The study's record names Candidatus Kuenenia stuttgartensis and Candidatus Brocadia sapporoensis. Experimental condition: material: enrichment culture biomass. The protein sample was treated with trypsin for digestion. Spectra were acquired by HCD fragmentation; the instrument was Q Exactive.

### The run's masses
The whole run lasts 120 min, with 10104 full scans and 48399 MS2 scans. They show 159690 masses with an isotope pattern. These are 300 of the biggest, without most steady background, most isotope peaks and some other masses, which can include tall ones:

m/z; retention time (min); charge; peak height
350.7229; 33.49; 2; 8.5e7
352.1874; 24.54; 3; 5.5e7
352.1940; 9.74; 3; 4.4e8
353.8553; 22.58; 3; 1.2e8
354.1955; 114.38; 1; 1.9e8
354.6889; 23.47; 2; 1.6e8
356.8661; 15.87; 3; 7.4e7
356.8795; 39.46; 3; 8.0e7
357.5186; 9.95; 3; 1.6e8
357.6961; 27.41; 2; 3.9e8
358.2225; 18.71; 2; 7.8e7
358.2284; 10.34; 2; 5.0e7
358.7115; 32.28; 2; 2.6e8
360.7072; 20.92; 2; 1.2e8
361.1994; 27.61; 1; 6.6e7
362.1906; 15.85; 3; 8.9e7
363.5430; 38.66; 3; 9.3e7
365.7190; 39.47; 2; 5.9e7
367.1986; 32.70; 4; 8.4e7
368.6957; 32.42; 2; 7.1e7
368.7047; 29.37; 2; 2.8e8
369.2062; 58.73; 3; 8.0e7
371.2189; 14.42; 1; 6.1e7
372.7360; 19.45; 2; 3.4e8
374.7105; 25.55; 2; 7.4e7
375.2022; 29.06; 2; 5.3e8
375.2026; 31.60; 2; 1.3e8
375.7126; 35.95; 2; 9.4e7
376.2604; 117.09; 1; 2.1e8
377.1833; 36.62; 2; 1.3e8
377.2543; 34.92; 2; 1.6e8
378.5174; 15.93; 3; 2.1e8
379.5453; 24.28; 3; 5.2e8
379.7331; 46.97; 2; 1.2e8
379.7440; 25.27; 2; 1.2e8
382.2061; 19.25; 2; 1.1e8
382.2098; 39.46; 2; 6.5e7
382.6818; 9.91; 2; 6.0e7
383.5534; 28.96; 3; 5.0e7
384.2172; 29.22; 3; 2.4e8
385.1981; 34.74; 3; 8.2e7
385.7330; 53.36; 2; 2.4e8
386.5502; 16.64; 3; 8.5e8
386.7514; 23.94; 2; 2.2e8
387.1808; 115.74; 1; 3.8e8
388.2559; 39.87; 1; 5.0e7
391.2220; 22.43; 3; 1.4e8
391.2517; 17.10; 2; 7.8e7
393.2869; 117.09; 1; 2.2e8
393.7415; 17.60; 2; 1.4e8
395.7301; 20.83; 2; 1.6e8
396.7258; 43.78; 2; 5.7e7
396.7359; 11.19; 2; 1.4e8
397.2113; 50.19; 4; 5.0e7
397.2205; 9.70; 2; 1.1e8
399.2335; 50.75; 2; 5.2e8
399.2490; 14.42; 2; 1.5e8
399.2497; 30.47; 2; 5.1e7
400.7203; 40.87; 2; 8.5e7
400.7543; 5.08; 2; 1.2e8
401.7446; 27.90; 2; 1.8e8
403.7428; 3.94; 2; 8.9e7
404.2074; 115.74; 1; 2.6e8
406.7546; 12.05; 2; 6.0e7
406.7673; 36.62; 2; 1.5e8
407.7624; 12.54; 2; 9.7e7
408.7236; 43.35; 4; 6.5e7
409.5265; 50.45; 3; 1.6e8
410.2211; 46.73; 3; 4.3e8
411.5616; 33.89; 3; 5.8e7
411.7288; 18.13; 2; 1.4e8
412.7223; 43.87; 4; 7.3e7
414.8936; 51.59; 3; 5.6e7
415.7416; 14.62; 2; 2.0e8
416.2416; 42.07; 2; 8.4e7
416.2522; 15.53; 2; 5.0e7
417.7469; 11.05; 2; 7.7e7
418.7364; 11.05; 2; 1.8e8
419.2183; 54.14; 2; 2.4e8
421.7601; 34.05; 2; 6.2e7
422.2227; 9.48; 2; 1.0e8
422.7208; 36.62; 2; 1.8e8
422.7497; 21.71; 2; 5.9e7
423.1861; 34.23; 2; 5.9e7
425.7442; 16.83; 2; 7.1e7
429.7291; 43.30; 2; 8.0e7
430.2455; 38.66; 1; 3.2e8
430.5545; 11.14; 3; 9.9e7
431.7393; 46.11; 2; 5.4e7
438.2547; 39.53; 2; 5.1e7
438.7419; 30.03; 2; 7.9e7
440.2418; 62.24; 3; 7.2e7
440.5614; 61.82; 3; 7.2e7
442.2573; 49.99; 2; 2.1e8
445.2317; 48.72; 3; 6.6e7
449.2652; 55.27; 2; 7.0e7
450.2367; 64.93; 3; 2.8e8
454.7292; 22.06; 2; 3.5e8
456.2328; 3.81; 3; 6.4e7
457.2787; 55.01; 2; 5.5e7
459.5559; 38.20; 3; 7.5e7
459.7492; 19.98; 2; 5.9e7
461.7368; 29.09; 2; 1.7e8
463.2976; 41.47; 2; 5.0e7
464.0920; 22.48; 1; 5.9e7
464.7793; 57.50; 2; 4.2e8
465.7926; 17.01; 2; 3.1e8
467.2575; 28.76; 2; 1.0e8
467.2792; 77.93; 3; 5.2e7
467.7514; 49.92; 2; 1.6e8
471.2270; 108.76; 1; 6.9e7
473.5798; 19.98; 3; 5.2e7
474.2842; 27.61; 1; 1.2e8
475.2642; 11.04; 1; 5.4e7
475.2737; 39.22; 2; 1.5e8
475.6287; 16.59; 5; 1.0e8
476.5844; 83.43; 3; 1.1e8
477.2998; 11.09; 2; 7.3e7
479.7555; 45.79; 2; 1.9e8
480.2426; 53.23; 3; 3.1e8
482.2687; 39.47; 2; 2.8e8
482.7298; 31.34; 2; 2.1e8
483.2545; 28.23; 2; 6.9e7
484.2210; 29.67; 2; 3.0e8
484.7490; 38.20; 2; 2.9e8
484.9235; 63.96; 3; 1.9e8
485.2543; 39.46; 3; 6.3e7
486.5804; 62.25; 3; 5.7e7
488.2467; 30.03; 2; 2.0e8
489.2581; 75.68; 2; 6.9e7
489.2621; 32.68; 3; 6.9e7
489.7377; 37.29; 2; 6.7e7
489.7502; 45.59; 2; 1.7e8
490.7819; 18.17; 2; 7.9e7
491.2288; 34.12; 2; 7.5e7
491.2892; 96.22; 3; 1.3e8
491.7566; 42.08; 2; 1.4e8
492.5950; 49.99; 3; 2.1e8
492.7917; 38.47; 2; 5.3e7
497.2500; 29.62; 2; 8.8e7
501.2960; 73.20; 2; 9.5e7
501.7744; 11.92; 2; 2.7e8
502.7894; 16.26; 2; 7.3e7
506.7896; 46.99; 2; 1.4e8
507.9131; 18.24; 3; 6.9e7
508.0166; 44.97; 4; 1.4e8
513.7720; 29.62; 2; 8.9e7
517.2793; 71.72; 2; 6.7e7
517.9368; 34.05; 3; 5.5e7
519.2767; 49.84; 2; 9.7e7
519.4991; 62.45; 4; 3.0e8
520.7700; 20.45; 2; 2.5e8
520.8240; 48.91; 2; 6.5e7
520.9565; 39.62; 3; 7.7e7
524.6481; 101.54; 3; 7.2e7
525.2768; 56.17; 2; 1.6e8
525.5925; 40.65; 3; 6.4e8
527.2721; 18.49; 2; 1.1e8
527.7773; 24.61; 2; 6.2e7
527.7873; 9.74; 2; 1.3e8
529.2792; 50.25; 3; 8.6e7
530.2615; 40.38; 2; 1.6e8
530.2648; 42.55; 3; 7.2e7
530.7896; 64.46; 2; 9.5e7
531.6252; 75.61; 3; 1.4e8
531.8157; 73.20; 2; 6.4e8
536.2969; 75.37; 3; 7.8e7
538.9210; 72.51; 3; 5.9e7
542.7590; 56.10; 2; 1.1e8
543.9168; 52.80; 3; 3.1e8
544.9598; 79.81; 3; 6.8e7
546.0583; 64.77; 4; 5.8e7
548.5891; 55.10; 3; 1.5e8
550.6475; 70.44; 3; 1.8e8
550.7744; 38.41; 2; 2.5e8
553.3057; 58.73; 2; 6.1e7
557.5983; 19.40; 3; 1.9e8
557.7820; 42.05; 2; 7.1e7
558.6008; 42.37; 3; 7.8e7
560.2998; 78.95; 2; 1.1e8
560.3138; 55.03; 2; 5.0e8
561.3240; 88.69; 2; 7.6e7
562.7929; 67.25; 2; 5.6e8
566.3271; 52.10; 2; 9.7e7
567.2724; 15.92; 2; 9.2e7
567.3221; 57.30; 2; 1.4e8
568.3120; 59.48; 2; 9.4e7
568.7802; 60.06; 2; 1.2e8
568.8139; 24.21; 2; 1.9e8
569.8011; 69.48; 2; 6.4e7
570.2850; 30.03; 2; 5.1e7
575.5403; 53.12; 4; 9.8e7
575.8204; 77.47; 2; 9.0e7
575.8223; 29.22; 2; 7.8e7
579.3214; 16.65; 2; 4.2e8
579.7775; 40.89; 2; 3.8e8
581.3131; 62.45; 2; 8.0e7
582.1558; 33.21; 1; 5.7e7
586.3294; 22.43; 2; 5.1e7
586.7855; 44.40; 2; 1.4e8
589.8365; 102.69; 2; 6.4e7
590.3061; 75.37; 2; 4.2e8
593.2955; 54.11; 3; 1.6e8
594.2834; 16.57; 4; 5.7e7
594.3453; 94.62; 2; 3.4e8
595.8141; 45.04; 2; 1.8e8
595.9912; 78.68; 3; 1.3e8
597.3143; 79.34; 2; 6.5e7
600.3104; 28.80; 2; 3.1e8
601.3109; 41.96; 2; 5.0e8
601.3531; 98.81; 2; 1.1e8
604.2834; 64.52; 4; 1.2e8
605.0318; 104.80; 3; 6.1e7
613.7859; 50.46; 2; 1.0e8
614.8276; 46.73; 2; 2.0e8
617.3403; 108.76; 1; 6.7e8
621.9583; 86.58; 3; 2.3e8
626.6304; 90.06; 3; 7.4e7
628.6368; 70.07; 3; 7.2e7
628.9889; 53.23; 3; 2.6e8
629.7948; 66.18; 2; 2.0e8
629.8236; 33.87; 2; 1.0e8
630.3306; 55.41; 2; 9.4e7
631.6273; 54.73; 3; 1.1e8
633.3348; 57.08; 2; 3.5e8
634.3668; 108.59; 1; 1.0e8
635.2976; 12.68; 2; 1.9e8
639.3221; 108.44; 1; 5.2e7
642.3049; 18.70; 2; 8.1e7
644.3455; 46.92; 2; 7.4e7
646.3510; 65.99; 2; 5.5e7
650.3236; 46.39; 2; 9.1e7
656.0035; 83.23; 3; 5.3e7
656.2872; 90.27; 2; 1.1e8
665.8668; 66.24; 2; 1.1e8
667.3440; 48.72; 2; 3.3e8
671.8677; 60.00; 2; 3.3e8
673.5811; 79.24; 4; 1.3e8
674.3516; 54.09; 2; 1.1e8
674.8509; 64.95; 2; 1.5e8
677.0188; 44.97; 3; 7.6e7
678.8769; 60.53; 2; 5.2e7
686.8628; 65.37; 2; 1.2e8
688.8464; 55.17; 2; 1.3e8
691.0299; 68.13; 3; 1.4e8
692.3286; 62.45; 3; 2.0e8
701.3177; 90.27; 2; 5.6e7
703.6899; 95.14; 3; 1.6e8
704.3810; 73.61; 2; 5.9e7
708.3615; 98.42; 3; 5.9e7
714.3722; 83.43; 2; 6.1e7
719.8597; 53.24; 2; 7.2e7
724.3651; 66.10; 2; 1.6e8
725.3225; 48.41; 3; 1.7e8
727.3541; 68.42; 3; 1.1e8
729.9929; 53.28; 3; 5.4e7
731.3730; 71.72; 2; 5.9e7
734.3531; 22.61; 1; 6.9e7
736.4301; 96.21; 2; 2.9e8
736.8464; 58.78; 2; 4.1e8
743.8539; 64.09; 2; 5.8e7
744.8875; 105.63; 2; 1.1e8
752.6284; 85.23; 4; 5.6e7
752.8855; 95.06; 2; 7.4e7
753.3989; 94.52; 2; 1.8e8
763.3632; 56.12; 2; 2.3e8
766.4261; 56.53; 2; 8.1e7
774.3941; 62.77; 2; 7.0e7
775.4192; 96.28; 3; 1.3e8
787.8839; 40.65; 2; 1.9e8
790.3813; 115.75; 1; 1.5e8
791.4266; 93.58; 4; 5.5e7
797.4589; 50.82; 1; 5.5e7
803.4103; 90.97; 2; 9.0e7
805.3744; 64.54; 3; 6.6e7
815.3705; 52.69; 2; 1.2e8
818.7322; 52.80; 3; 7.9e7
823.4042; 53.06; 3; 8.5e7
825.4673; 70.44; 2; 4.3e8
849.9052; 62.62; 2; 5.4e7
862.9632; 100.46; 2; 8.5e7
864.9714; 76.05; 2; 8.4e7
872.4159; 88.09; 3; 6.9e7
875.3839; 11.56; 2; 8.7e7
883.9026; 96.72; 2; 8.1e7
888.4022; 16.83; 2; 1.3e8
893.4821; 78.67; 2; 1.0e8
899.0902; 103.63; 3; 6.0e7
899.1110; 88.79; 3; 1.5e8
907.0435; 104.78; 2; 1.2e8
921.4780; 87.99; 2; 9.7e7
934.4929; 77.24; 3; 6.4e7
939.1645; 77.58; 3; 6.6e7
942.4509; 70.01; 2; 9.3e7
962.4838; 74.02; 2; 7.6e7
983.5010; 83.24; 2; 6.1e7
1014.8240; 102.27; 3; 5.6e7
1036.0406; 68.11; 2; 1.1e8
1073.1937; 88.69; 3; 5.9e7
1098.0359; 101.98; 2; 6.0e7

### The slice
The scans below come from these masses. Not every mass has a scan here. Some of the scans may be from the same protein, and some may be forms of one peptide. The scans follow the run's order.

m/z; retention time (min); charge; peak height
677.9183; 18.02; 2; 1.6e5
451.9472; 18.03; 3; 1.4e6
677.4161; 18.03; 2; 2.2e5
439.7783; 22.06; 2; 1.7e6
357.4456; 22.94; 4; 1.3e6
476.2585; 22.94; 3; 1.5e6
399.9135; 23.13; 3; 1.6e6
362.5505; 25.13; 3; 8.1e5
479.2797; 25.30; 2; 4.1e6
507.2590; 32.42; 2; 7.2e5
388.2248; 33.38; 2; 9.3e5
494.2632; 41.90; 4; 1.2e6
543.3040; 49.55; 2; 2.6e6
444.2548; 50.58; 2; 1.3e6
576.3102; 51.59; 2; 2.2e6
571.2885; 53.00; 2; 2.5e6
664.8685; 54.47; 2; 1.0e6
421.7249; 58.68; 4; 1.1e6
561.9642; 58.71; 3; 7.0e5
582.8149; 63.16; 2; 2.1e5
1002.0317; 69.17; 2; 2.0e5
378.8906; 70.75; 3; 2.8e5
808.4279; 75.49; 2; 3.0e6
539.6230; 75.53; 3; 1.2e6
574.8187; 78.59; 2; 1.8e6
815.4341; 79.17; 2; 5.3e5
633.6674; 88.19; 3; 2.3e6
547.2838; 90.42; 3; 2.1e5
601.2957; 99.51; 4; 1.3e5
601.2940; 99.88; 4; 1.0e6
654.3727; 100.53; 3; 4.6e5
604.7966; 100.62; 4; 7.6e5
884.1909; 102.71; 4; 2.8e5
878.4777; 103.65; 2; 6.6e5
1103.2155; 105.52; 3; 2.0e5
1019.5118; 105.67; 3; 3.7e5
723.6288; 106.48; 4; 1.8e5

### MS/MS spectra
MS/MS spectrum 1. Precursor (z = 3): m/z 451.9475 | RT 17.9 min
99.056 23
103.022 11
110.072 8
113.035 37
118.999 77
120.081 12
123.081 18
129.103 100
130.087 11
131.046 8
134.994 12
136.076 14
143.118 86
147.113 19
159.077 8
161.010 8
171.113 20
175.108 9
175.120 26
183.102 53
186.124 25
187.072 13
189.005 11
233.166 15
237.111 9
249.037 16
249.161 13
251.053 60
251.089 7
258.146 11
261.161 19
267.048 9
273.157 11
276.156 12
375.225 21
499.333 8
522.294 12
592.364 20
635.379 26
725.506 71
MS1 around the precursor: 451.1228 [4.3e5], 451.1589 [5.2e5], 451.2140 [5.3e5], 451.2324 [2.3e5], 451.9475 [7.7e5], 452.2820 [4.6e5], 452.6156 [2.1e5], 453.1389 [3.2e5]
Call: AVGESGKPVILKR - 90%
Source protein: Phospho-2-dehydro-3-deoxyheptonate aldolase (aroA, Q1Q3V0, Kuenenia stuttgartiensis)
Explained peaks: a2 143.118, y6 725.506, y1 175.120, b2 171.113, y11(2+) 592.364, internal SGK 273.157, y9(2+) 499.333

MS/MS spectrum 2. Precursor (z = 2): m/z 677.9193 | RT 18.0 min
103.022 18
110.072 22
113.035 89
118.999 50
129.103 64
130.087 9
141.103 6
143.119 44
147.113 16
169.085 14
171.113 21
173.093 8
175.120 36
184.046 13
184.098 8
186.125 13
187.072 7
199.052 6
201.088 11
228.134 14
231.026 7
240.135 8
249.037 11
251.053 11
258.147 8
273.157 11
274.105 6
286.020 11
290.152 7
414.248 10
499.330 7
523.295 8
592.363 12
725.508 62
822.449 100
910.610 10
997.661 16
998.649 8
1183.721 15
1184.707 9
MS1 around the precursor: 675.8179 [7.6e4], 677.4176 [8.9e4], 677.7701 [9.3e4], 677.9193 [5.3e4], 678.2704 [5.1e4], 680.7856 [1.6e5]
Call: AVGESGKPVILKR picked at isotope +1 - 99%
Source protein: Phospho-2-dehydro-3-deoxyheptonate aldolase (aroA, Q1Q3V0, Kuenenia stuttgartiensis)
Explained peaks: y6 725.508, a2 143.119, y1 175.120, b2 171.113, y9 997.661, y11 1183.721, b3 228.134, y11(2+) 592.363, internal SGK 273.157, y8 910.610, y9(2+) 499.330, internal GES 274.105

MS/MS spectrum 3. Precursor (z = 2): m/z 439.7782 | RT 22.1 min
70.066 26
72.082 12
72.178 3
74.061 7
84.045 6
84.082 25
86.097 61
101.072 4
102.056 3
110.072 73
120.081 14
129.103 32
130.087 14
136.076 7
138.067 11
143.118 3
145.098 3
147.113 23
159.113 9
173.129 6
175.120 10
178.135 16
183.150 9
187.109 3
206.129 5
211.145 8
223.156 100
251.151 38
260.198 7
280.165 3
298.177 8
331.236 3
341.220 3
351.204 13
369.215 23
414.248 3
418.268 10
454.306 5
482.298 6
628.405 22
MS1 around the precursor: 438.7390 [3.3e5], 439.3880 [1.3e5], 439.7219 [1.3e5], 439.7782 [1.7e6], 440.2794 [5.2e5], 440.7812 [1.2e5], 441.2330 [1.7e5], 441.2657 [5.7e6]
Call: HIPISAIK - 99%
Source protein: 3-oxoacyl-(Acyl-carrier-protein) synthase, KASII (fabB, Q1Q0M9, Kuenenia stuttgartiensis)
Explained peaks: a2 223.156, imm(H) 110.072, imm(L/I) 86.097, b2 251.151, y1-18 129.103, imm(P) 70.066, imm(K-17) 84.082, internal PISA 369.215, y1 147.113, y6 628.405, y1-17 130.087, y4 418.268, internal IP-28 183.150, internal PIS 298.177, internal IP 211.145, y2 260.198, internal PISAI 482.298, y3 331.236, internal PIS-18 280.165

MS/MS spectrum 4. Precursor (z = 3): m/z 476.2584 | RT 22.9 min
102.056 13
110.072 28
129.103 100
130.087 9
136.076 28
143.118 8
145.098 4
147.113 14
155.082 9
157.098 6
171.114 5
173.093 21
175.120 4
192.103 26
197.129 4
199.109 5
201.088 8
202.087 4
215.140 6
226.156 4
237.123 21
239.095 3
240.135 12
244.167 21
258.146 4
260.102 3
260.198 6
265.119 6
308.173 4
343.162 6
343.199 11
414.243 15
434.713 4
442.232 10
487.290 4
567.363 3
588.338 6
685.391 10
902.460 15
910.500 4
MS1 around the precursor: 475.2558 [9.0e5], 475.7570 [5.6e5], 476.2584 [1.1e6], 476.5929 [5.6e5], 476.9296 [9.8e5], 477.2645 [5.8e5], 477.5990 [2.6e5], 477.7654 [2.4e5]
Call: AESTKEDVAHVLK - 90%
Source protein: Phospho-2-dehydro-3-deoxyheptonate aldolase (aroA, Q1Q3V0, Kuenenia stuttgartiensis)
Explained peaks: y1-18 129.103, imm(H) 110.072, a2 173.093, y1 147.113, imm(E) 102.056, y1-17 130.087, b2 201.088, y2 260.198, y8 910.500, y5 567.363

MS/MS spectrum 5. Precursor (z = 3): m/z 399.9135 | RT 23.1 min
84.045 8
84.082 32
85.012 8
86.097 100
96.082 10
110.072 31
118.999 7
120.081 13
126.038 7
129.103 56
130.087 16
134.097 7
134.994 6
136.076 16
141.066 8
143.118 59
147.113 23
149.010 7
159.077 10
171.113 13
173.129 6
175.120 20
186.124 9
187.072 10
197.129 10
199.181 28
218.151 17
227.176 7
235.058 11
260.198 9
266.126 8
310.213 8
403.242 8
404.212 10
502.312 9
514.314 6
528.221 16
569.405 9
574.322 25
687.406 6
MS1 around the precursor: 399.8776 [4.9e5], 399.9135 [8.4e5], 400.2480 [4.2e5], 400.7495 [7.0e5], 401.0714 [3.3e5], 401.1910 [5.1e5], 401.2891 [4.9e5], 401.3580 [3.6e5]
Relative to scan 1, the neutral mass is about 156.10 Da lighter. The peaks in common include that scan's b2. Shifted by that mass, divided by the ion's charge: scan 1's y6 to 569.405 (y5 here), y11(2+) to 514.314 (y10(2+) here).
Call: AVGESGKPVILK - 90%
Source protein: Phospho-2-dehydro-3-deoxyheptonate aldolase (aroA, Q1Q3V0, Kuenenia stuttgartiensis)
Explained peaks: imm(L/I) 86.097, a2 143.118, y1-18 129.103, imm(K-17) 84.082, y1 147.113, y1-17 130.087, b2 171.113, y5 569.405, y2 260.198, imm(E-18) 84.045, internal PVI 310.213, y10(2+) 514.314

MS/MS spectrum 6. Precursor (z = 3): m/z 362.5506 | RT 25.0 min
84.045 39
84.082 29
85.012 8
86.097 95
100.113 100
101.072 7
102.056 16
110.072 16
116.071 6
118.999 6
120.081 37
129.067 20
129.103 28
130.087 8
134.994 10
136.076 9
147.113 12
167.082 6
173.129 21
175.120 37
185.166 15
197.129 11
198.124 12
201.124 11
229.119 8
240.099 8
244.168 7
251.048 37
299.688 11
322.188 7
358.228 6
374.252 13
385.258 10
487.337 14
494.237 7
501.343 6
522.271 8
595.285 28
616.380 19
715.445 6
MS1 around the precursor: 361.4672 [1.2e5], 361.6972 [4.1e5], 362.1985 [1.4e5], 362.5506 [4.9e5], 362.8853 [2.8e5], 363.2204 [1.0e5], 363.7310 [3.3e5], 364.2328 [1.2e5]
Call: EQIVEIAKR - 99%
Source protein: Phospho-2-dehydro-3-deoxyheptonate aldolase (aroA, Q1Q3V0, Kuenenia stuttgartiensis)
Explained peaks: imm(L/I) 86.097, imm(E-18) 84.045, y1 175.120, imm(K-17) 84.082, y5 616.380, a1 102.056, y4 487.337, y3 374.252, y5-18(2+) 299.688, b2-18 240.099, imm(Q) 101.072, y6(2+) 358.228, y6 715.445

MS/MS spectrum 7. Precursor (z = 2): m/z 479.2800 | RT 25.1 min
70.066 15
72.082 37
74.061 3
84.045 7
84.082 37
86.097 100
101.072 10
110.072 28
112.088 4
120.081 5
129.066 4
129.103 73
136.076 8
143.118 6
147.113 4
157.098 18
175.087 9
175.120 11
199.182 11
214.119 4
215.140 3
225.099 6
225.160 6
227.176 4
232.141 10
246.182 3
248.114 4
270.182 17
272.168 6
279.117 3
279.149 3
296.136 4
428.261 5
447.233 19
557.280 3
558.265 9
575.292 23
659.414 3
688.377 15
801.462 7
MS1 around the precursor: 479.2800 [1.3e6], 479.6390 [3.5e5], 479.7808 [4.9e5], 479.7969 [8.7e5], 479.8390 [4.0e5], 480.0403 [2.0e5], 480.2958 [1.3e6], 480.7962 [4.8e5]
Call: GVLLQGTNR - 99%
Source protein: Phospho-2-dehydro-3-deoxyheptonate aldolase (aroA, Q1Q3V0, Kuenenia stuttgartiensis)
Explained peaks: imm(L/I) 86.097, a2 129.103, imm(V) 72.082, y5 575.292, y4 447.233, b2 157.098, b3 270.182, y6 688.377, internal LL-28 199.182, y1 175.120, imm(Q) 101.072, y5-17 558.265, imm(Q-17) 84.045, y7 801.462, imm(R-17) 112.088, internal LL 227.176, y5-18 557.280, imm(T) 74.061

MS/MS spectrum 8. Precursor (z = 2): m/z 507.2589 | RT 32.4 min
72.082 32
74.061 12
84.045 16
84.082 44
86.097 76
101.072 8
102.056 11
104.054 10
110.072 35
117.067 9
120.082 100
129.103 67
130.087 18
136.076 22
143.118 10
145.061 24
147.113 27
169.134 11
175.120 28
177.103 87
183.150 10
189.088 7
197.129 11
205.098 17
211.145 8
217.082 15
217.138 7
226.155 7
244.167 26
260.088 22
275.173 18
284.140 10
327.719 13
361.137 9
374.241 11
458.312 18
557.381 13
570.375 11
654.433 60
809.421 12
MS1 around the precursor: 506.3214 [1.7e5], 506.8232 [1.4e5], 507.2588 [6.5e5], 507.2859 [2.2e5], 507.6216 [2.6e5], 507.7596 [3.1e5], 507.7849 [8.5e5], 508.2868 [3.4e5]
Call: GFGNTYVGAK - 90%
Source protein: 3-oxoacyl-(Acyl-carrier-protein) synthase, KASII (fabB, Q1Q0M9, Kuenenia stuttgartiensis)
Explained peaks: imm(F) 120.082, a2 177.103, y1-18 129.103, imm(K-17) 84.082, imm(V) 72.082, y1 147.113, imm(Y) 136.076, y3 275.173, y1-17 130.087, b2 205.098, y8 809.421, imm(T) 74.061, y4 374.241

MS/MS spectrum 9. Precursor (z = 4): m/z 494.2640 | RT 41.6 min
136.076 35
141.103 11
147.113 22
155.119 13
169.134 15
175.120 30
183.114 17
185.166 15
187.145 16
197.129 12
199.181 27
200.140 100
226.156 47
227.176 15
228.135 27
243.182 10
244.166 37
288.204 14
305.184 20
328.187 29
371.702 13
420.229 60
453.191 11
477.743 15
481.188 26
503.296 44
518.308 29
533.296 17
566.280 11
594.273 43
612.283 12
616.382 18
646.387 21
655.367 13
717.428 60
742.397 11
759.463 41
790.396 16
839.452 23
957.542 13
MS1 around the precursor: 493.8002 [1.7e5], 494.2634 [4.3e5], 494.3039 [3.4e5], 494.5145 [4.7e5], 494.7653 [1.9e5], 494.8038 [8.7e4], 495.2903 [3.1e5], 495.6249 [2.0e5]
Call: EMTHLPVIVDPSHGTGKR - 90%
Source protein: Phospho-2-dehydro-3-deoxyheptonate aldolase (aroA, Q1Q3V0, Kuenenia stuttgartiensis)
Explained peaks: y8(2+) 420.229, b5-18 594.273, y1 175.120, y5 518.308, y6(2+) 328.187, b4-18 481.188, y8 839.452, b7-18 790.396, y9(2+) 477.743, y7(2+) 371.702, y6 655.367, b5 612.283, y7 742.397

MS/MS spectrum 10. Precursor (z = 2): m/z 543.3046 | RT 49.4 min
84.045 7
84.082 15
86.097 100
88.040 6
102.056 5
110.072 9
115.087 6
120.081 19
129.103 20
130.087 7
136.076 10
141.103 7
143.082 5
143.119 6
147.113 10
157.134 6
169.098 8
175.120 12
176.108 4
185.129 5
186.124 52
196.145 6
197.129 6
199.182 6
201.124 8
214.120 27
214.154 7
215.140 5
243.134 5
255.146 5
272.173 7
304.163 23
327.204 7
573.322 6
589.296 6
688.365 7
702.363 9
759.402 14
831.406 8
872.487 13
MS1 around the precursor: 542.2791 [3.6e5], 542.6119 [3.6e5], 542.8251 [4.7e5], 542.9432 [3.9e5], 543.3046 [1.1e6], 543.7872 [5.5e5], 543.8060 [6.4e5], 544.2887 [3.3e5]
Call: NVIAVIGDER - 99%
Source protein: Phospho-2-dehydro-3-deoxyheptonate aldolase (aroA, Q1Q3V0, Kuenenia stuttgartiensis)
Explained peaks: imm(L/I) 86.097, a2 186.124, b2 214.120, y2 304.163, y7 759.402, y8 872.487, y1 175.120, y6 688.365, imm(E-18) 84.045, b3 327.204, y5 589.296, internal IA-28 157.134, imm(D) 88.040, internal IA 185.129, imm(E) 102.056

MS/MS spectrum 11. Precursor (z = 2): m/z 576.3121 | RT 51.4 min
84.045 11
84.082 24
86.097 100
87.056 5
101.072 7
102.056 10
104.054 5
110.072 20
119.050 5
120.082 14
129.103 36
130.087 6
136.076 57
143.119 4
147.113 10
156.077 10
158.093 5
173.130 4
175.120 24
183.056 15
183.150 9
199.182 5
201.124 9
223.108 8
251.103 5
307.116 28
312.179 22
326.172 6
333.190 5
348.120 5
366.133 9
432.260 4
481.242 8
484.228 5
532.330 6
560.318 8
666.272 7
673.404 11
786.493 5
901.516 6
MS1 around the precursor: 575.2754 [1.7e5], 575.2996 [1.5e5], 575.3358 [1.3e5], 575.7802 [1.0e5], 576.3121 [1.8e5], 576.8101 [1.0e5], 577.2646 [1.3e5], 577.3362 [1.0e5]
Call: YSDILQVGTR - 90%
Source protein: Phospho-2-dehydro-3-deoxyheptonate aldolase (aroA, Q1Q3V0, Kuenenia stuttgartiensis)
Explained peaks: imm(L/I) 86.097, imm(Y) 136.076, y1 175.120, imm(Q-17) 84.045, y6 673.404, b3 366.133, a2 223.108, y5 560.318, imm(Q) 101.072, y8 901.516, b3-18 348.120, y7 786.493, b2 251.103, y3 333.190, y1-17 158.093, y4 432.260

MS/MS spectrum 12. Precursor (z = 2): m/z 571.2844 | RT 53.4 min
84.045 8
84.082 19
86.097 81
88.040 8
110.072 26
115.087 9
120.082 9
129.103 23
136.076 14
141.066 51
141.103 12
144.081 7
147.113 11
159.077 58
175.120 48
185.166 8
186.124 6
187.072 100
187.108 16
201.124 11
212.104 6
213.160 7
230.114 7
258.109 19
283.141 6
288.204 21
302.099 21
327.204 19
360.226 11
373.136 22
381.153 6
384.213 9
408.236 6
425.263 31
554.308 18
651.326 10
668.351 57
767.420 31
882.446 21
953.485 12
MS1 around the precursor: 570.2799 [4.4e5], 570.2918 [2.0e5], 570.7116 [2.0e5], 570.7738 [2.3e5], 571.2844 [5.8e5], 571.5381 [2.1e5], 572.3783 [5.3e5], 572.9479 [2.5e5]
Call: not identified

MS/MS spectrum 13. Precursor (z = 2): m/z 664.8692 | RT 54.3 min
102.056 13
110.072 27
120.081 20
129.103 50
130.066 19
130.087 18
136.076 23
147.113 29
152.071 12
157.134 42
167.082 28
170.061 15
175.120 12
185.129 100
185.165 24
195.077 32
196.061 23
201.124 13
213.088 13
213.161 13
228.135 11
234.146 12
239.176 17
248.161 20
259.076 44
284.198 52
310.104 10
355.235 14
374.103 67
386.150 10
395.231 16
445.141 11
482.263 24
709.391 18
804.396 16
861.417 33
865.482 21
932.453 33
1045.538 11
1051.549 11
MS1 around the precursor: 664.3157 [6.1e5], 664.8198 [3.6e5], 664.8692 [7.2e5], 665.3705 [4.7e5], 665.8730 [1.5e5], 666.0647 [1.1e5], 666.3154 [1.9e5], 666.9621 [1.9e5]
Call: IAVIAGPC[Carbamidomethyl]AIESK - 99%
Source protein: Phospho-2-dehydro-3-deoxyheptonate aldolase (aroA, Q1Q3V0, Kuenenia stuttgartiensis)
Explained peaks: b2 185.129, b3 284.198, y1-18 129.103, a2 157.134, y8 861.417, y9 932.453, y1 147.113, y1-17 130.087, y7 804.396, internal AVIA 355.235, imm(E) 102.056, y2 234.146, y10 1045.538, internal AGPC[Carbamidomethyl] 386.150
Probable co-eluting peptide: EM[Oxidation]DAGVNLSFTK [z=2] - y2 248.161, y3 395.231, y4 482.263, y6 709.391, y8 865.482, y10 1051.549

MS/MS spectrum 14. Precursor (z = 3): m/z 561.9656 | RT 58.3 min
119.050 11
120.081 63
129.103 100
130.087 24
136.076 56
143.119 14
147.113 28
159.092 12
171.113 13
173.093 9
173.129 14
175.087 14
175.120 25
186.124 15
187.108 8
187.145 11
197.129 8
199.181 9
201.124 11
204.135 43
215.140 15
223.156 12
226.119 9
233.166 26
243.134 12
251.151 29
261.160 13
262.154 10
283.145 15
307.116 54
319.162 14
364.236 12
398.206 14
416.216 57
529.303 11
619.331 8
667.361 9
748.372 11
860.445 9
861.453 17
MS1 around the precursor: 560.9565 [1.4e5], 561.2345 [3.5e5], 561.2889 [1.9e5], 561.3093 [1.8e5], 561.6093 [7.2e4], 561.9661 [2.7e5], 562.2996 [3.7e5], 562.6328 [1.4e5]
Call: EGKDFNTIIHLPN[Deamidated]GK - 90%
Source protein: Phospho-2-dehydro-3-deoxyheptonate aldolase (aroA, Q1Q3V0, Kuenenia stuttgartiensis)
Explained peaks: y1-18 129.103, imm(F) 120.081, y4 416.216, y2 204.135, y1 147.113, y1-17 130.087, y2-18 186.124, y4-18 398.206, y3 319.162, internal IIH 364.236, y5 529.303, y2-17 187.108, y11-17(2+) 619.331

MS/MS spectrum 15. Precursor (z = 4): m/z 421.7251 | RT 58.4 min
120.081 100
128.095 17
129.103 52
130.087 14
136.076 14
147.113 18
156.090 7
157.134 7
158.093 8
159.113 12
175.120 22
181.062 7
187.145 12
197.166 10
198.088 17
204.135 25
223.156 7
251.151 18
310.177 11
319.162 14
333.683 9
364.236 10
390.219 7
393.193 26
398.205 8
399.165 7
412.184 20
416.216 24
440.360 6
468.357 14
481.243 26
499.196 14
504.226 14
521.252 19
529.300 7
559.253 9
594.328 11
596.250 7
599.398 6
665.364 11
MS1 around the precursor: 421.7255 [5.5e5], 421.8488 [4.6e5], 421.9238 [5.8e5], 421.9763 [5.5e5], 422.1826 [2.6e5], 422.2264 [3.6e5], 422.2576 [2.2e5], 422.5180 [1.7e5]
Same neutral mass as scan 14, in a different charge state and at about the same time. Shared peaks include scan 14's y1, y2, y3, y4 and y5.
Call: EGKDFNTIIHLPN[Deamidated]GK - 99%
Source protein: Phospho-2-dehydro-3-deoxyheptonate aldolase (aroA, Q1Q3V0, Kuenenia stuttgartiensis)
Explained peaks: imm(F) 120.081, y1-18 129.103, y2 204.135, y4 416.216, b4-18 412.184, y1 147.113, y1-17 130.087, y3 319.162, internal IIH 364.236, y6(2+) 333.683, b5-18 559.253, y4-18 398.205, y5 529.300

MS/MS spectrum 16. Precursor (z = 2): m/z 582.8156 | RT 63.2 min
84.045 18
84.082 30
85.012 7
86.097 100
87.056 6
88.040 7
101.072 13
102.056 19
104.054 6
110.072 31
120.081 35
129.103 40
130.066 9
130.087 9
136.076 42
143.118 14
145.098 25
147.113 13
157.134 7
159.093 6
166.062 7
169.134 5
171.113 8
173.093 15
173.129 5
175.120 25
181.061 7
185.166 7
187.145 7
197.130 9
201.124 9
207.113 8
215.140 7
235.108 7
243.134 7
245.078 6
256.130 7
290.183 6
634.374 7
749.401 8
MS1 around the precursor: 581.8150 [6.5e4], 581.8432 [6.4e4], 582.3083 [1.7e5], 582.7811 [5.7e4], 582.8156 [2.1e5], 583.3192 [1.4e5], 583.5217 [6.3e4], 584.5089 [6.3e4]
Call: NM[Oxidation]QNFLLLR - 60%; alternatively none of these - 40%
Source protein: Phospho-2-dehydro-3-deoxyheptonate aldolase (aroA, Q1Q3V0, Kuenenia stuttgartiensis), if the peptide is right
Explained peaks: imm(L/I) 86.097, imm(F) 120.081, y1 175.120, imm(Q-17) 84.045, imm(Q) 101.072, imm(M) 104.054, a1 87.056

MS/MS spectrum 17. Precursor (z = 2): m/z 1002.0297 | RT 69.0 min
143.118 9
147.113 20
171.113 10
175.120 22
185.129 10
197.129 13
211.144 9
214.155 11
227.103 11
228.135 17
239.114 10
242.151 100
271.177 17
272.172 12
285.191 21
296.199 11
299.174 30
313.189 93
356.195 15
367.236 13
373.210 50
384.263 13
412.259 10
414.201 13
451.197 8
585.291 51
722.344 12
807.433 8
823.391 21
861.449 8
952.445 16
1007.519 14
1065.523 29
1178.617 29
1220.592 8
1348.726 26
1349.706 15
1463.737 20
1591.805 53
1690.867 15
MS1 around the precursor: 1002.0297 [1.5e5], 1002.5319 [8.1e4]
Call: GAIAVGADGLIIETHPDPEK - 99%
Source protein: Phospho-2-dehydro-3-deoxyheptonate aldolase (aroA, Q1Q3V0, Kuenenia stuttgartiensis)
Explained peaks: b3 242.151, b4 313.189, y15 1591.805, y5 585.291, y3 373.210, internal AVGA 299.174, y10 1178.617, y9 1065.523, y12 1348.726, y7 823.391, a4 285.191, y1 147.113, y13 1463.737, internal AVG 228.135, y8 952.445, y16 1690.867, a5 384.263, y6 722.344, internal PE 227.103, a3 214.155, b5 412.259, internal AV 171.113, internal TH 239.114, internal AI 185.129, internal AV-28 143.118, internal THPD 451.197, b10-18 807.433

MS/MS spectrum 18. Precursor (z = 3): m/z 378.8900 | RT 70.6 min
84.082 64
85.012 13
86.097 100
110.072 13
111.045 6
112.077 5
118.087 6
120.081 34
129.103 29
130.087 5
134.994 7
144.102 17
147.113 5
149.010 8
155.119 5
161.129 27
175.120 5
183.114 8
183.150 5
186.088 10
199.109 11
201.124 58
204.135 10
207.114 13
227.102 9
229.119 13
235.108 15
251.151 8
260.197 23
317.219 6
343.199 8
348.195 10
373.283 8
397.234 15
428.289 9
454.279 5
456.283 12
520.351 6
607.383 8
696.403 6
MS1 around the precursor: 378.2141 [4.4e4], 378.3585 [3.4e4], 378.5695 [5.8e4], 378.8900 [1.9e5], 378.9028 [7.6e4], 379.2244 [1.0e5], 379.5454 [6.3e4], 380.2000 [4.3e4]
Call: DLLPEIHLGK - 99%
Source protein: 3-oxoacyl-(Acyl-carrier-protein) synthase, KASII (fabB, Q1Q0M9, Kuenenia stuttgartiensis)
Explained peaks: imm(L/I) 86.097, imm(K-17) 84.082, a2 201.124, y1-18 129.103, y7(2+) 397.234, b2 229.119, imm(H) 110.072, y2 204.135, y6 696.403, y3 317.219, y4 454.279, y1 147.113, y1-17 130.087

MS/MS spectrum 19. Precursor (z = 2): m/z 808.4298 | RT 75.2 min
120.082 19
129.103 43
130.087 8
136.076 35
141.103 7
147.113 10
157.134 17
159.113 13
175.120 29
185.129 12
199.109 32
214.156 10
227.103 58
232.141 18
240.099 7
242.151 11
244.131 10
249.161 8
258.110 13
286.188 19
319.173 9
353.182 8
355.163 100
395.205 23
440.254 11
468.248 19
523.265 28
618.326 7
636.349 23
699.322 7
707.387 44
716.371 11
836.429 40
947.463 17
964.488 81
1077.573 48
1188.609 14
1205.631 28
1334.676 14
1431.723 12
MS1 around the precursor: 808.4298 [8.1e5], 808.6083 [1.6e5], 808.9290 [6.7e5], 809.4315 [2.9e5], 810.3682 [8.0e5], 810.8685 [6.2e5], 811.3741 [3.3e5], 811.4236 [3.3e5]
Call: LAPEQIQEAIQYGR - 99%
Source protein: Exported protein (KsCSTR_12510, Q1Q0G0, Kuenenia stuttgartiensis)
Explained peaks: internal PEQ 355.163, y8 964.488, internal PE 227.103, y9 1077.573, y6 707.387, y7 836.429, imm(Y) 136.076, internal PE-28 199.109, y1 175.120, y10 1205.631, y4 523.265, y3 395.205, y5 636.349, internal PEQI 468.248, y2 232.141, a2 157.134, y8-17 947.463, y10-17 1188.609, y11 1334.676, internal EQ 258.110, y12 1431.723, b2 185.129, y12(2+) 716.371, internal QI 242.151, internal QI-28 214.156, internal EQ-18 240.099

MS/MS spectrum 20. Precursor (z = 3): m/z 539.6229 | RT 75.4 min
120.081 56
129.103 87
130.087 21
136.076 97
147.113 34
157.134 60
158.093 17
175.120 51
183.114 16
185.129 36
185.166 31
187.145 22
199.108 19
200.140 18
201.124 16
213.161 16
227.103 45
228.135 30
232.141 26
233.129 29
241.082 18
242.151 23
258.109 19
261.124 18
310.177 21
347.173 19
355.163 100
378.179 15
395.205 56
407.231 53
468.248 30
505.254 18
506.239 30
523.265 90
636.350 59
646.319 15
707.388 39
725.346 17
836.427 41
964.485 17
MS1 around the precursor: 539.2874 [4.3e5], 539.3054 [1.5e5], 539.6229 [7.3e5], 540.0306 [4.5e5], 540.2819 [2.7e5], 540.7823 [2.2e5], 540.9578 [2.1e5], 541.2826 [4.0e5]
Call: LAPEQIQEAIQYGR picked at isotope +1 - 99%
Source protein: Exported protein (KsCSTR_12510, Q1Q0G0, Kuenenia stuttgartiensis)
Explained peaks: internal PEQ 355.163, imm(Y) 136.076, y4 523.265, a2 157.134, y5 636.350, y3 395.205, y1 175.120, internal PE 227.103, y7 836.427, y6 707.388, b2 185.129, y4-17 506.239, internal PEQI 468.248, y2 232.141, internal QI 242.151, internal PE-28 199.108, internal EQ 258.109, y4-18 505.254, y8 964.485, internal PEQIQE 725.346, y1-17 158.093, y3-17 378.179

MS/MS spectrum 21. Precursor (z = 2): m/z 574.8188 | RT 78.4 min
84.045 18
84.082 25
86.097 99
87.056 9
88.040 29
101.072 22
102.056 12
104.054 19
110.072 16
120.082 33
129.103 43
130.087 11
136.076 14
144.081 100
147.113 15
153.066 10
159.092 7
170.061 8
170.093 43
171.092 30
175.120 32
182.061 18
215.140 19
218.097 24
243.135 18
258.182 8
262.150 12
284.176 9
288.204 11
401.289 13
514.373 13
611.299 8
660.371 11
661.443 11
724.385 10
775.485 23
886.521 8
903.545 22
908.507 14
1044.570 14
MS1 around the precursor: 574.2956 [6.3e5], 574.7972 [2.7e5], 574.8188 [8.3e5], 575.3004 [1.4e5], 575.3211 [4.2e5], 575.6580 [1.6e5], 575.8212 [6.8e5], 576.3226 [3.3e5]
Call: NMQNFLLLR - 99%
Source protein: Phospho-2-dehydro-3-deoxyheptonate aldolase (aroA, Q1Q3V0, Kuenenia stuttgartiensis)
Explained peaks: imm(L/I) 86.097, imm(F) 120.082, y1 175.120, a2 218.097, y6 775.485, y7 903.545, imm(Q) 101.072, imm(M) 104.054, imm(Q-17) 84.045, y4 514.373, y3 401.289, y5 661.443, y2 288.204, a1 87.056, y7-17 886.521

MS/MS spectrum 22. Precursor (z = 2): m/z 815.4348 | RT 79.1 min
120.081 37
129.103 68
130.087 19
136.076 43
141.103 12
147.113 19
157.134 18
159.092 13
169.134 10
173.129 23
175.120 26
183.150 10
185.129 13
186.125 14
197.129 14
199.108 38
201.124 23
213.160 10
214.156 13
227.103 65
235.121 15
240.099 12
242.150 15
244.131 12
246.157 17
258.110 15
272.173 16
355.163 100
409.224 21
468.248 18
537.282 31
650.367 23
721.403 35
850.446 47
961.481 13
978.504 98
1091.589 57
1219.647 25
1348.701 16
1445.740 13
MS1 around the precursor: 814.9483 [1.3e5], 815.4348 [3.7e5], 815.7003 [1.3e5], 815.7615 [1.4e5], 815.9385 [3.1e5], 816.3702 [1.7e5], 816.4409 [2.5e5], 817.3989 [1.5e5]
Against scan 19, the neutral mass is about 14.01 Da heavier. Recurring here: that scan's b2. Shifted by that mass: that scan's y2 to 246.157, y3 to 409.224, y4 to 537.282, y5 to 650.367, y6 to 721.403.
Call: LAPEQIQEAIQYGR[Methyl] - 60%; alternatively none of these - 40%
Source protein: Exported protein (KsCSTR_12510, Q1Q0G0, Kuenenia stuttgartiensis), if the peptide is right
Explained peaks: internal PEQ 355.163, y8 978.504, internal PE 227.103, y9 1091.589, y7 850.446, imm(Y) 136.076, internal PE-28 199.108, y6 721.403, y4 537.282, y10 1219.647, y5 650.367, y3 409.224, a2 157.134, internal PEQI 468.248, y2 246.157, y11 1348.701, internal EQ 258.110, internal QI 242.150, y8-17 961.481, y12 1445.740, internal QI-28 214.156, b2 185.129, internal EQ-18 240.099

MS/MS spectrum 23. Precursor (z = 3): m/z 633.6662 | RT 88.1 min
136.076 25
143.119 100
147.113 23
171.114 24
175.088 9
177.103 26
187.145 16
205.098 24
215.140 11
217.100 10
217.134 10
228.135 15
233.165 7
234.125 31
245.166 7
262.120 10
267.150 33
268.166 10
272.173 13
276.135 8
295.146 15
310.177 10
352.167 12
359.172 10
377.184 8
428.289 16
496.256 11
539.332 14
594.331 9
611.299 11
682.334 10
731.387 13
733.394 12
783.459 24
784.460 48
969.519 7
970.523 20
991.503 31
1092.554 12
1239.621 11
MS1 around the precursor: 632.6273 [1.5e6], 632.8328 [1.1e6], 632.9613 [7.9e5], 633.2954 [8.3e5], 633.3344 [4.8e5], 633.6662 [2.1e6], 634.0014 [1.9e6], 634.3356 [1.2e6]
Call: GIGFATLFTPYHNVAYK - 99%
Source protein: Exported protein (KsCSTR_12510, Q1Q0G0, Kuenenia stuttgartiensis)
Explained peaks: a2 143.119, y8 991.503, internal GF-28 177.103, imm(Y) 136.076, internal GF 205.098, b2 171.114, y1 147.113, internal TL-28 187.145, b3 228.135, y6 731.387, y9 1092.554, y8(2+) 496.256, internal PYHNV 611.299, internal TL 215.140, y10 1239.621, internal PYHNVA 682.334, y2 310.177, y5 594.331, internal GFA 276.135, internal GFAT 377.184

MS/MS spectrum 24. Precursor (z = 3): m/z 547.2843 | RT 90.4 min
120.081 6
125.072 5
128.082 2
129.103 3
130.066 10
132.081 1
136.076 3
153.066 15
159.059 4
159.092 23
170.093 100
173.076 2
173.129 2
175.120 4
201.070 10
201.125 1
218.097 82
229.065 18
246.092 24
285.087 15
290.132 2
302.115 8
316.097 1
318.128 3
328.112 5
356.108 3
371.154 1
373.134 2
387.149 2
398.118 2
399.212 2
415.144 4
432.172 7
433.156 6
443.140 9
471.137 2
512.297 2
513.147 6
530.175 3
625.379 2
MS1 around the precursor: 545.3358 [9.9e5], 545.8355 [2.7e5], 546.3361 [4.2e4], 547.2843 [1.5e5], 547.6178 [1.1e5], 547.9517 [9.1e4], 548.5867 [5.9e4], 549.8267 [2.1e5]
Call: MDPMQLDAIILSHR - 90%
Source protein: Putative ribonuclease Z (KsCSTR_48530, Q1PVN7, Kuenenia stuttgartiensis)
Explained peaks: b2-18 229.065, y1 175.120, y5 625.379, y4 512.297, y3 399.212

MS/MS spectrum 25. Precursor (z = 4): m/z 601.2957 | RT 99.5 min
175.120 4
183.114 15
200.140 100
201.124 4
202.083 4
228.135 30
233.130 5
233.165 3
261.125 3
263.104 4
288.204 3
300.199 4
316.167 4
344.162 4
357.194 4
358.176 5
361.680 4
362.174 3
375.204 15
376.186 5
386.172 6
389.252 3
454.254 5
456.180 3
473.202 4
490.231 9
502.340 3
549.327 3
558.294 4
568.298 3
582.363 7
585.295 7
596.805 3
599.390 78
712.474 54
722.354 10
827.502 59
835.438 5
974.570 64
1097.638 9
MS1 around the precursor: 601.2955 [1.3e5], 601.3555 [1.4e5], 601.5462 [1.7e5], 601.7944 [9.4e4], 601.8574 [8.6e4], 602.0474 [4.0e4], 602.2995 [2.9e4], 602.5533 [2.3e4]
Call: SNPYTFQGLMEEGLIHMAHAR - 90%
Source protein: Phospho-2-dehydro-3-deoxyheptonate aldolase (aroA, Q1Q3V0, Kuenenia stuttgartiensis)
Explained peaks: y6 722.354, y5 585.295, y7 835.438, y4 454.254, b2 202.083, y1 175.120, y6(2+) 361.680

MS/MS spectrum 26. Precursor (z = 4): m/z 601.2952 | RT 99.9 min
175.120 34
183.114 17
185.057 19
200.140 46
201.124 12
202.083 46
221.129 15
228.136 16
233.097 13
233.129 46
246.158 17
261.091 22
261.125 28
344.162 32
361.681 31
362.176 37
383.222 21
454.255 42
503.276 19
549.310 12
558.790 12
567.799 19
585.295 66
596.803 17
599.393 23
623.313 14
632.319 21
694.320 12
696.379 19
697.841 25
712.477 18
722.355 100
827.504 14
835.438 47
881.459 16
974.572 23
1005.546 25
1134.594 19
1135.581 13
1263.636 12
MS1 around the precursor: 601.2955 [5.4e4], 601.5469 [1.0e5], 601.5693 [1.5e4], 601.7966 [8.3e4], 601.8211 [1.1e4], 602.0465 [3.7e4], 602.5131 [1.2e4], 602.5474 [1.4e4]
Same precursor as scan 25 and at about the same time. The peaks in common include scan 25's b2, y1, y4, y5, y6, y6(2+) and y7.
Call: SNPYTFQGLMEEGLIHMAHAR - 99%
Source protein: Phospho-2-dehydro-3-deoxyheptonate aldolase (aroA, Q1Q3V0, Kuenenia stuttgartiensis)
Explained peaks: y6 722.355, y5 585.295, y7 835.438, internal PY-28 233.129, b2 202.083, y4 454.255, internal PYT 362.176, y1 175.120, internal PYT-18 344.162, y6(2+) 361.681, internal PY 261.125, y12(2+) 697.841, y9 1005.546, internal ME 261.091, y11(2+) 632.319, y9(2+) 503.276, y10(2+) 567.799, b2-17 185.057, y10 1134.594, y2 246.158, y11-18(2+) 623.313, internal ME-28 233.097, y11 1263.636, internal PYTFQG 694.320, y10-18(2+) 558.790

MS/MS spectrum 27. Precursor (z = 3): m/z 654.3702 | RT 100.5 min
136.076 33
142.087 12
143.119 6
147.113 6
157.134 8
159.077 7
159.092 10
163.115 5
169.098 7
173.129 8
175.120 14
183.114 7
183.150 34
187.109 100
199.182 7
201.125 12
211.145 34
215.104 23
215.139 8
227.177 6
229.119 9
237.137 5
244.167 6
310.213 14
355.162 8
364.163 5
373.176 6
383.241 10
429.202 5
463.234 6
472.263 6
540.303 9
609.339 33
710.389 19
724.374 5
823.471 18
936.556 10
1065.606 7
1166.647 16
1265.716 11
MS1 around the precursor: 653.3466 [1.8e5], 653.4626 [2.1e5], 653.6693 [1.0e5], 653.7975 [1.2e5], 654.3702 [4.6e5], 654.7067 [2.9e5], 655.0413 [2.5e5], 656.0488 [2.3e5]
Call: DVTGLPIVTEILTPEHVK - 99%
Source protein: Phospho-2-dehydro-3-deoxyheptonate aldolase (aroA, Q1Q3V0, Kuenenia stuttgartiensis)
Explained peaks: a2 187.109, internal LP-28 183.150, internal LP 211.145, y5 609.339, b2 215.104, y6 710.389, y7 823.471, y10 1166.647, internal PIV 310.213, internal VT 201.125, y11 1265.716, y8 936.556, y3 383.241, internal PIVTE 540.303, internal LT 215.139, b4-18 355.162, internal VT-28 173.129, y9 1065.606, internal IL-28 199.182, internal VT-18 183.114, internal TG 159.077, internal IL 227.177, y1 147.113, internal PEHV 463.234, b4 373.176, internal HV 237.137, internal PEH 364.163

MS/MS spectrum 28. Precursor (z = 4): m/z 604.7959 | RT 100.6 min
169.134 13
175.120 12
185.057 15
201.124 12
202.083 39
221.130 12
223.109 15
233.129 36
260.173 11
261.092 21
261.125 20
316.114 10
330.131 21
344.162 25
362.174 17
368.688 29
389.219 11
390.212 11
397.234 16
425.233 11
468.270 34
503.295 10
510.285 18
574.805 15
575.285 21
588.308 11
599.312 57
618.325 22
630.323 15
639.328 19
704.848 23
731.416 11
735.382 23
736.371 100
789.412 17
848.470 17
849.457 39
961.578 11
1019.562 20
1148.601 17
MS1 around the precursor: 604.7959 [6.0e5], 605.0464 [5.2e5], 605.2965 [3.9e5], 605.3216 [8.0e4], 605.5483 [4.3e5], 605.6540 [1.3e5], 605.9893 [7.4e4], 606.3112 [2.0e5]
Against scan 25, the neutral mass is about 14.00 Da heavier. Recurring here: scan 25's b2. Shifted by that mass, divided by the ion's charge: scan 25's y6 to 736.371, y6(2+) to 368.688, y7 to 849.457.
Call: SNPYTFQGLMEEGLIHMAHAR[Methyl] - 75%; alternatively none of these - 25%
Source protein: Phospho-2-dehydro-3-deoxyheptonate aldolase (aroA, Q1Q3V0, Kuenenia stuttgartiensis), if the peptide is right
Explained peaks: y6 736.371, y5 599.312, y7 849.457, b2 202.083, internal PY-28 233.129, y4 468.270, y6(2+) 368.688, internal PYT-18 344.162, y12(2+) 704.848, internal ME 261.092, internal PY 261.125, y9 1019.562, y11(2+) 639.328, y9(2+) 510.285, y10 1148.601, internal PYT 362.174, y3 397.234, y10(2+) 574.805, b2-17 185.057, y11-18(2+) 630.323, y2 260.173, y7(2+) 425.233, internal EEG 316.114

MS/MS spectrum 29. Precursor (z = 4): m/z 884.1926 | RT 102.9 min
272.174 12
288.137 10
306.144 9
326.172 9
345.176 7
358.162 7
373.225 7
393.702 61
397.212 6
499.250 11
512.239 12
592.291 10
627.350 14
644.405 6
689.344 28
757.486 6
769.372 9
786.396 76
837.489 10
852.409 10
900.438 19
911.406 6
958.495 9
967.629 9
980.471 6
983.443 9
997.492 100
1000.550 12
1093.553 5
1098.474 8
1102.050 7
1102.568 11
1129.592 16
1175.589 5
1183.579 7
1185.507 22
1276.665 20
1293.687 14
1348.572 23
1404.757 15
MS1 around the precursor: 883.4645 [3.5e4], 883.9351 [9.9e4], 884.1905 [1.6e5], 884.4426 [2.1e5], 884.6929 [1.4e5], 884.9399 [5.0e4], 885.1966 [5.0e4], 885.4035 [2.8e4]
Call: DLEIRPIYEFKPDIADASEFWPNPPSQMAR picked at isotope +1 - 99%
Source protein: Exported protein (KsCSTR_12510, Q1Q0G0, Kuenenia stuttgartiensis)
Explained peaks: y9 997.492, y7 786.396, y7(2+) 393.702, y6 689.344, b10 1276.665, y8 900.438, b9 1129.592, b11 1404.757, b5 627.350, b8 1000.550, internal PDIAD 512.239, y9(2+) 499.250, y5 592.291, b7 837.489, y5-17(2+) 288.137, b16(2+) 958.495, y7-17 769.372, internal PDI 326.172, b3 358.162, y6(2+) 345.176, b19(2+) 1102.050, internal FKP 373.225, y10 1183.579, internal PDIA 397.212, y9-17 980.471, b20(2+) 1175.589

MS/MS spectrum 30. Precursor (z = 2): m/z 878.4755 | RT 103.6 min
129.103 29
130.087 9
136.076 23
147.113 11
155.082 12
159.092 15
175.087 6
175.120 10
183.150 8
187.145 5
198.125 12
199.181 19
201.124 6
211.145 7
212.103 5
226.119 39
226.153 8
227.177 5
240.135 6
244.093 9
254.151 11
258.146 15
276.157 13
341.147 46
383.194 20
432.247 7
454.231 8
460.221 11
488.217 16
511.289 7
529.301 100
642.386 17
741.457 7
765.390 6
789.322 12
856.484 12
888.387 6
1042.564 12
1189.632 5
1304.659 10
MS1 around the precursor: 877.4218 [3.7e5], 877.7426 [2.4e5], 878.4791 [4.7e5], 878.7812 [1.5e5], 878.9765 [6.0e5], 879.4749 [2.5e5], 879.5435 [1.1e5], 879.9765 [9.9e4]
Call: ILPQDFWDVLPGVEK - 99%
Source protein: Phospho-2-dehydro-3-deoxyheptonate aldolase (aroA, Q1Q3V0, Kuenenia stuttgartiensis)
Explained peaks: y5 529.301, internal PQD 341.147, internal PQ 226.119, y1-18 129.103, internal PGVE 383.194, a2 199.181, y6 642.386, internal PQDF 488.217, imm(W) 159.092, y2-18 258.146, y2 276.157, internal PQ-28 198.125, y8 856.484, y9 1042.564, internal PQDFWD 789.322, internal PG 155.082, y1 147.113, internal PGV 254.151, y11 1304.659, internal QD 244.093, y1-17 130.087, internal LP-28 183.150, internal LPQD 454.231, y4 432.247, y7 741.457, internal LP 211.145, y5-18 511.289, y13(2+) 765.390, y10 1189.632, b2 227.177

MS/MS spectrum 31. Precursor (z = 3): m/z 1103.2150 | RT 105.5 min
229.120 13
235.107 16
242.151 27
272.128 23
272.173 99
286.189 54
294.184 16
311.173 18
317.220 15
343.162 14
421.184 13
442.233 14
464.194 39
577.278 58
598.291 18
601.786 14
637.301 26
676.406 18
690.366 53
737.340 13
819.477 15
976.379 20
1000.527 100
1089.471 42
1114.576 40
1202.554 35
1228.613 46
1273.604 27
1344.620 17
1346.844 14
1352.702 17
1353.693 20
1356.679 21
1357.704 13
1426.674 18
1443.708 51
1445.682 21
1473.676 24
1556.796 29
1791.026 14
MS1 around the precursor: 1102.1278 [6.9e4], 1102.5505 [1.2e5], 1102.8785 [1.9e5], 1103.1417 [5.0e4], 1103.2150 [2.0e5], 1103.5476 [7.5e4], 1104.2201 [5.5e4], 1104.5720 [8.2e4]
Call: GMSATHDEFLLAAEYILSQNNPNVILC[Carbamidomethyl]ER picked at isotope +2 - 99%
Source protein: Phospho-2-dehydro-3-deoxyheptonate aldolase (aroA, Q1Q3V0, Kuenenia stuttgartiensis)
Explained peaks: y8 1000.527, y4 577.278, y5 690.366, y12 1443.708, y10 1228.613, b10 1089.471, y9 1114.576, y3 464.194, b11 1202.554, y13 1556.796, b12 1273.604, b12(2+) 637.301, b14 1473.676, a14 1445.682, y11 1356.679, b9 976.379, internal PNV 311.173, y12-17 1426.674, b13 1344.620, b11(2+) 601.786, b14(2+) 737.340

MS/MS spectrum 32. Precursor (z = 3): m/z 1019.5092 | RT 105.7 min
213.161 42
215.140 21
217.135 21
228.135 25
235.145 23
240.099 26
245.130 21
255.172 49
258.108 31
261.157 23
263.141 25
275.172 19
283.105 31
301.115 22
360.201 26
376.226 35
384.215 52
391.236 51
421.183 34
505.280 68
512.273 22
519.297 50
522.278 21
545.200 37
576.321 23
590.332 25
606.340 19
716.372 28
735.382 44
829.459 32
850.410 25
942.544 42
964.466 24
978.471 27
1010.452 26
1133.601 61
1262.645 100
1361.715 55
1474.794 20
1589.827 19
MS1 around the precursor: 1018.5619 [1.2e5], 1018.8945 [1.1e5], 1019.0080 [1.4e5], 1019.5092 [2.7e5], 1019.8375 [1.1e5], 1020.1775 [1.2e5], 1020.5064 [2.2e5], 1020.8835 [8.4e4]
Call: HQHPSETYGIN[Deamidated]FITPEYTISHIVDTR - 20%; alternatively HQHPSETYGINFITPEYTISHIVDTR picked at isotope +1 - 15%; alternatively none of these - 65%
Source protein: Putative ribonuclease Z (KsCSTR_48530, Q1PVN7, Kuenenia stuttgartiensis), if the peptide is right
Explained peaks (top candidate): y9-18(2+) 512.273

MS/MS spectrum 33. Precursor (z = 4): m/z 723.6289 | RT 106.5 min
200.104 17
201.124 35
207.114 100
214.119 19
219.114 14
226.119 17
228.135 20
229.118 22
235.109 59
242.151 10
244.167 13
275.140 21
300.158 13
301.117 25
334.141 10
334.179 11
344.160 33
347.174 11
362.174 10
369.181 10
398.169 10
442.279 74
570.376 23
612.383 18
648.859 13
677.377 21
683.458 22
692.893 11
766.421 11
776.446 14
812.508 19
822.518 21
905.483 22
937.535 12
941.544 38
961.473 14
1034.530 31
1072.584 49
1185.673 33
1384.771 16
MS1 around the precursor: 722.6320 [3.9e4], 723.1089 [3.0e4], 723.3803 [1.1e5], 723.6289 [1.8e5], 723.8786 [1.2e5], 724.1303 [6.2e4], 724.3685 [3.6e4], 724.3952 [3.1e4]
Call: SFVDGPQTIDLDAFAQLMEELKPVAR picked at isotope +1 - 90%
Source protein: Phospho-2-dehydro-3-deoxyheptonate aldolase (aroA, Q1Q3V0, Kuenenia stuttgartiensis)
Explained peaks: a2 207.114, y4 442.279, b2 235.109, y9 1072.584, y8 941.544, internal ID-28 201.124, y10 1185.673, y5 570.376, internal ID 229.118, y6 683.458, y7 812.508, internal AQ 200.104, internal PQ 226.119, y12 1384.771, internal AF 219.114, y11-17(2+) 648.859, internal LDA 300.158, y13(2+) 766.421, b3 334.179, y12(2+) 692.893, internal FAQ 347.174, internal VDGP 369.181, internal QL 242.151, internal FVD 362.174, internal DAF 334.141, internal DGPQ 398.169

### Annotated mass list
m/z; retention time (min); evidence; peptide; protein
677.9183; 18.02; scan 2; AVGESGKPVILKR picked at isotope +1; aroA
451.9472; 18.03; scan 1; AVGESGKPVILKR; aroA
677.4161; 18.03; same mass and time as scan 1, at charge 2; AVGESGKPVILKR; aroA
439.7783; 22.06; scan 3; HIPISAIK; fabB
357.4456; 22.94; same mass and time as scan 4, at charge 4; AESTKEDVAHVLK; aroA
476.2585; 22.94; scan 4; AESTKEDVAHVLK; aroA
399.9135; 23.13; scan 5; AVGESGKPVILK; aroA
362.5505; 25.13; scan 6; EQIVEIAKR; aroA
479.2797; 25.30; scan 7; GVLLQGTNR; aroA
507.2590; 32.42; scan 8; GFGNTYVGAK; fabB
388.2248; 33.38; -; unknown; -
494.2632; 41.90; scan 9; EMTHLPVIVDPSHGTGKR; aroA
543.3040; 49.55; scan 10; NVIAVIGDER; aroA
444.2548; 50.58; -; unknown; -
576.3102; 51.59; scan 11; YSDILQVGTR; aroA
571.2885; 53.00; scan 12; unknown; -
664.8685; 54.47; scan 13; IAVIAGPC[Carbamidomethyl]AIESK; aroA
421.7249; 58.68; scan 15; EGKDFNTIIHLPN[Deamidated]GK; aroA
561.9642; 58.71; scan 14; EGKDFNTIIHLPN[Deamidated]GK; aroA
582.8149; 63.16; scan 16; NM[Oxidation]QNFLLLR (uncertain); aroA, if the peptide is right
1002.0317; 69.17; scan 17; GAIAVGADGLIIETHPDPEK; aroA
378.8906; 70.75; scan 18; DLLPEIHLGK; fabB
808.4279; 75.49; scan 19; LAPEQIQEAIQYGR; Exported protein (Q1Q0G0)
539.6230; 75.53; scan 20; LAPEQIQEAIQYGR picked at isotope +1; Exported protein (Q1Q0G0)
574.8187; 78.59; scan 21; NMQNFLLLR; aroA
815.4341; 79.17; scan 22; LAPEQIQEAIQYGR[Methyl] (uncertain); Exported protein (Q1Q0G0), if the peptide is right
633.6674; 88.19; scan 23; GIGFATLFTPYHNVAYK; Exported protein (Q1Q0G0)
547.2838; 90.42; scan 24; MDPMQLDAIILSHR; Putative ribonuclease Z (Q1PVN7)
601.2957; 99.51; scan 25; SNPYTFQGLMEEGLIHMAHAR; aroA
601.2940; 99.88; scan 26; SNPYTFQGLMEEGLIHMAHAR; aroA
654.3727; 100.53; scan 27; DVTGLPIVTEILTPEHVK; aroA
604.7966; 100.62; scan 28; SNPYTFQGLMEEGLIHMAHAR[Methyl] (uncertain); aroA, if the peptide is right
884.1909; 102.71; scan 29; DLEIRPIYEFKPDIADASEFWPNPPSQMAR picked at isotope +1; Exported protein (Q1Q0G0)
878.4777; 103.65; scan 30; ILPQDFWDVLPGVEK; aroA
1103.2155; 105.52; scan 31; GMSATHDEFLLAAEYILSQNNPNVILC[Carbamidomethyl]ER picked at isotope +2; aroA
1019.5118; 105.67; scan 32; HQHPSETYGIN[Deamidated]FITPEYTISHIVDTR (only a guess); Putative ribonuclease Z (Q1PVN7), if the peptide is right
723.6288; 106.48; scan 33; SFVDGPQTIDLDAFAQLMEELKPVAR picked at isotope +1; aroA

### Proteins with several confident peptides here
- Scans 1, 2, 4, 5, 6, 7, 9, 10, 11, 13, 14, 15, 17, 21, 25, 26, 27, 30, 31 and 33: 17 peptides of Phospho-2-dehydro-3-deoxyheptonate aldolase (aroA, Q1Q3V0, Kuenenia stuttgartiensis). These scans cover residues 7-19, 28-61, 75-89, 96-117, 135-173, 178-238, 261-278 and 287-332 of its 338 residues. Scans 16 and 28 may belong here too.
- Scans 3, 8 and 18: 3 peptides of 3-oxoacyl-(Acyl-carrier-protein) synthase, KASII (fabB, Q1Q0M9, Kuenenia stuttgartiensis). These scans cover residues 55-64, 257-266 and 326-333 of its 411 residues.
- Scans 19, 20, 23 and 29: 3 peptides of Exported protein (KsCSTR_12510, Q1Q0G0, Kuenenia stuttgartiensis). These scans cover residues 31-44, 65-81 and 132-161 of its 200 residues. Scan 22 may belong here too.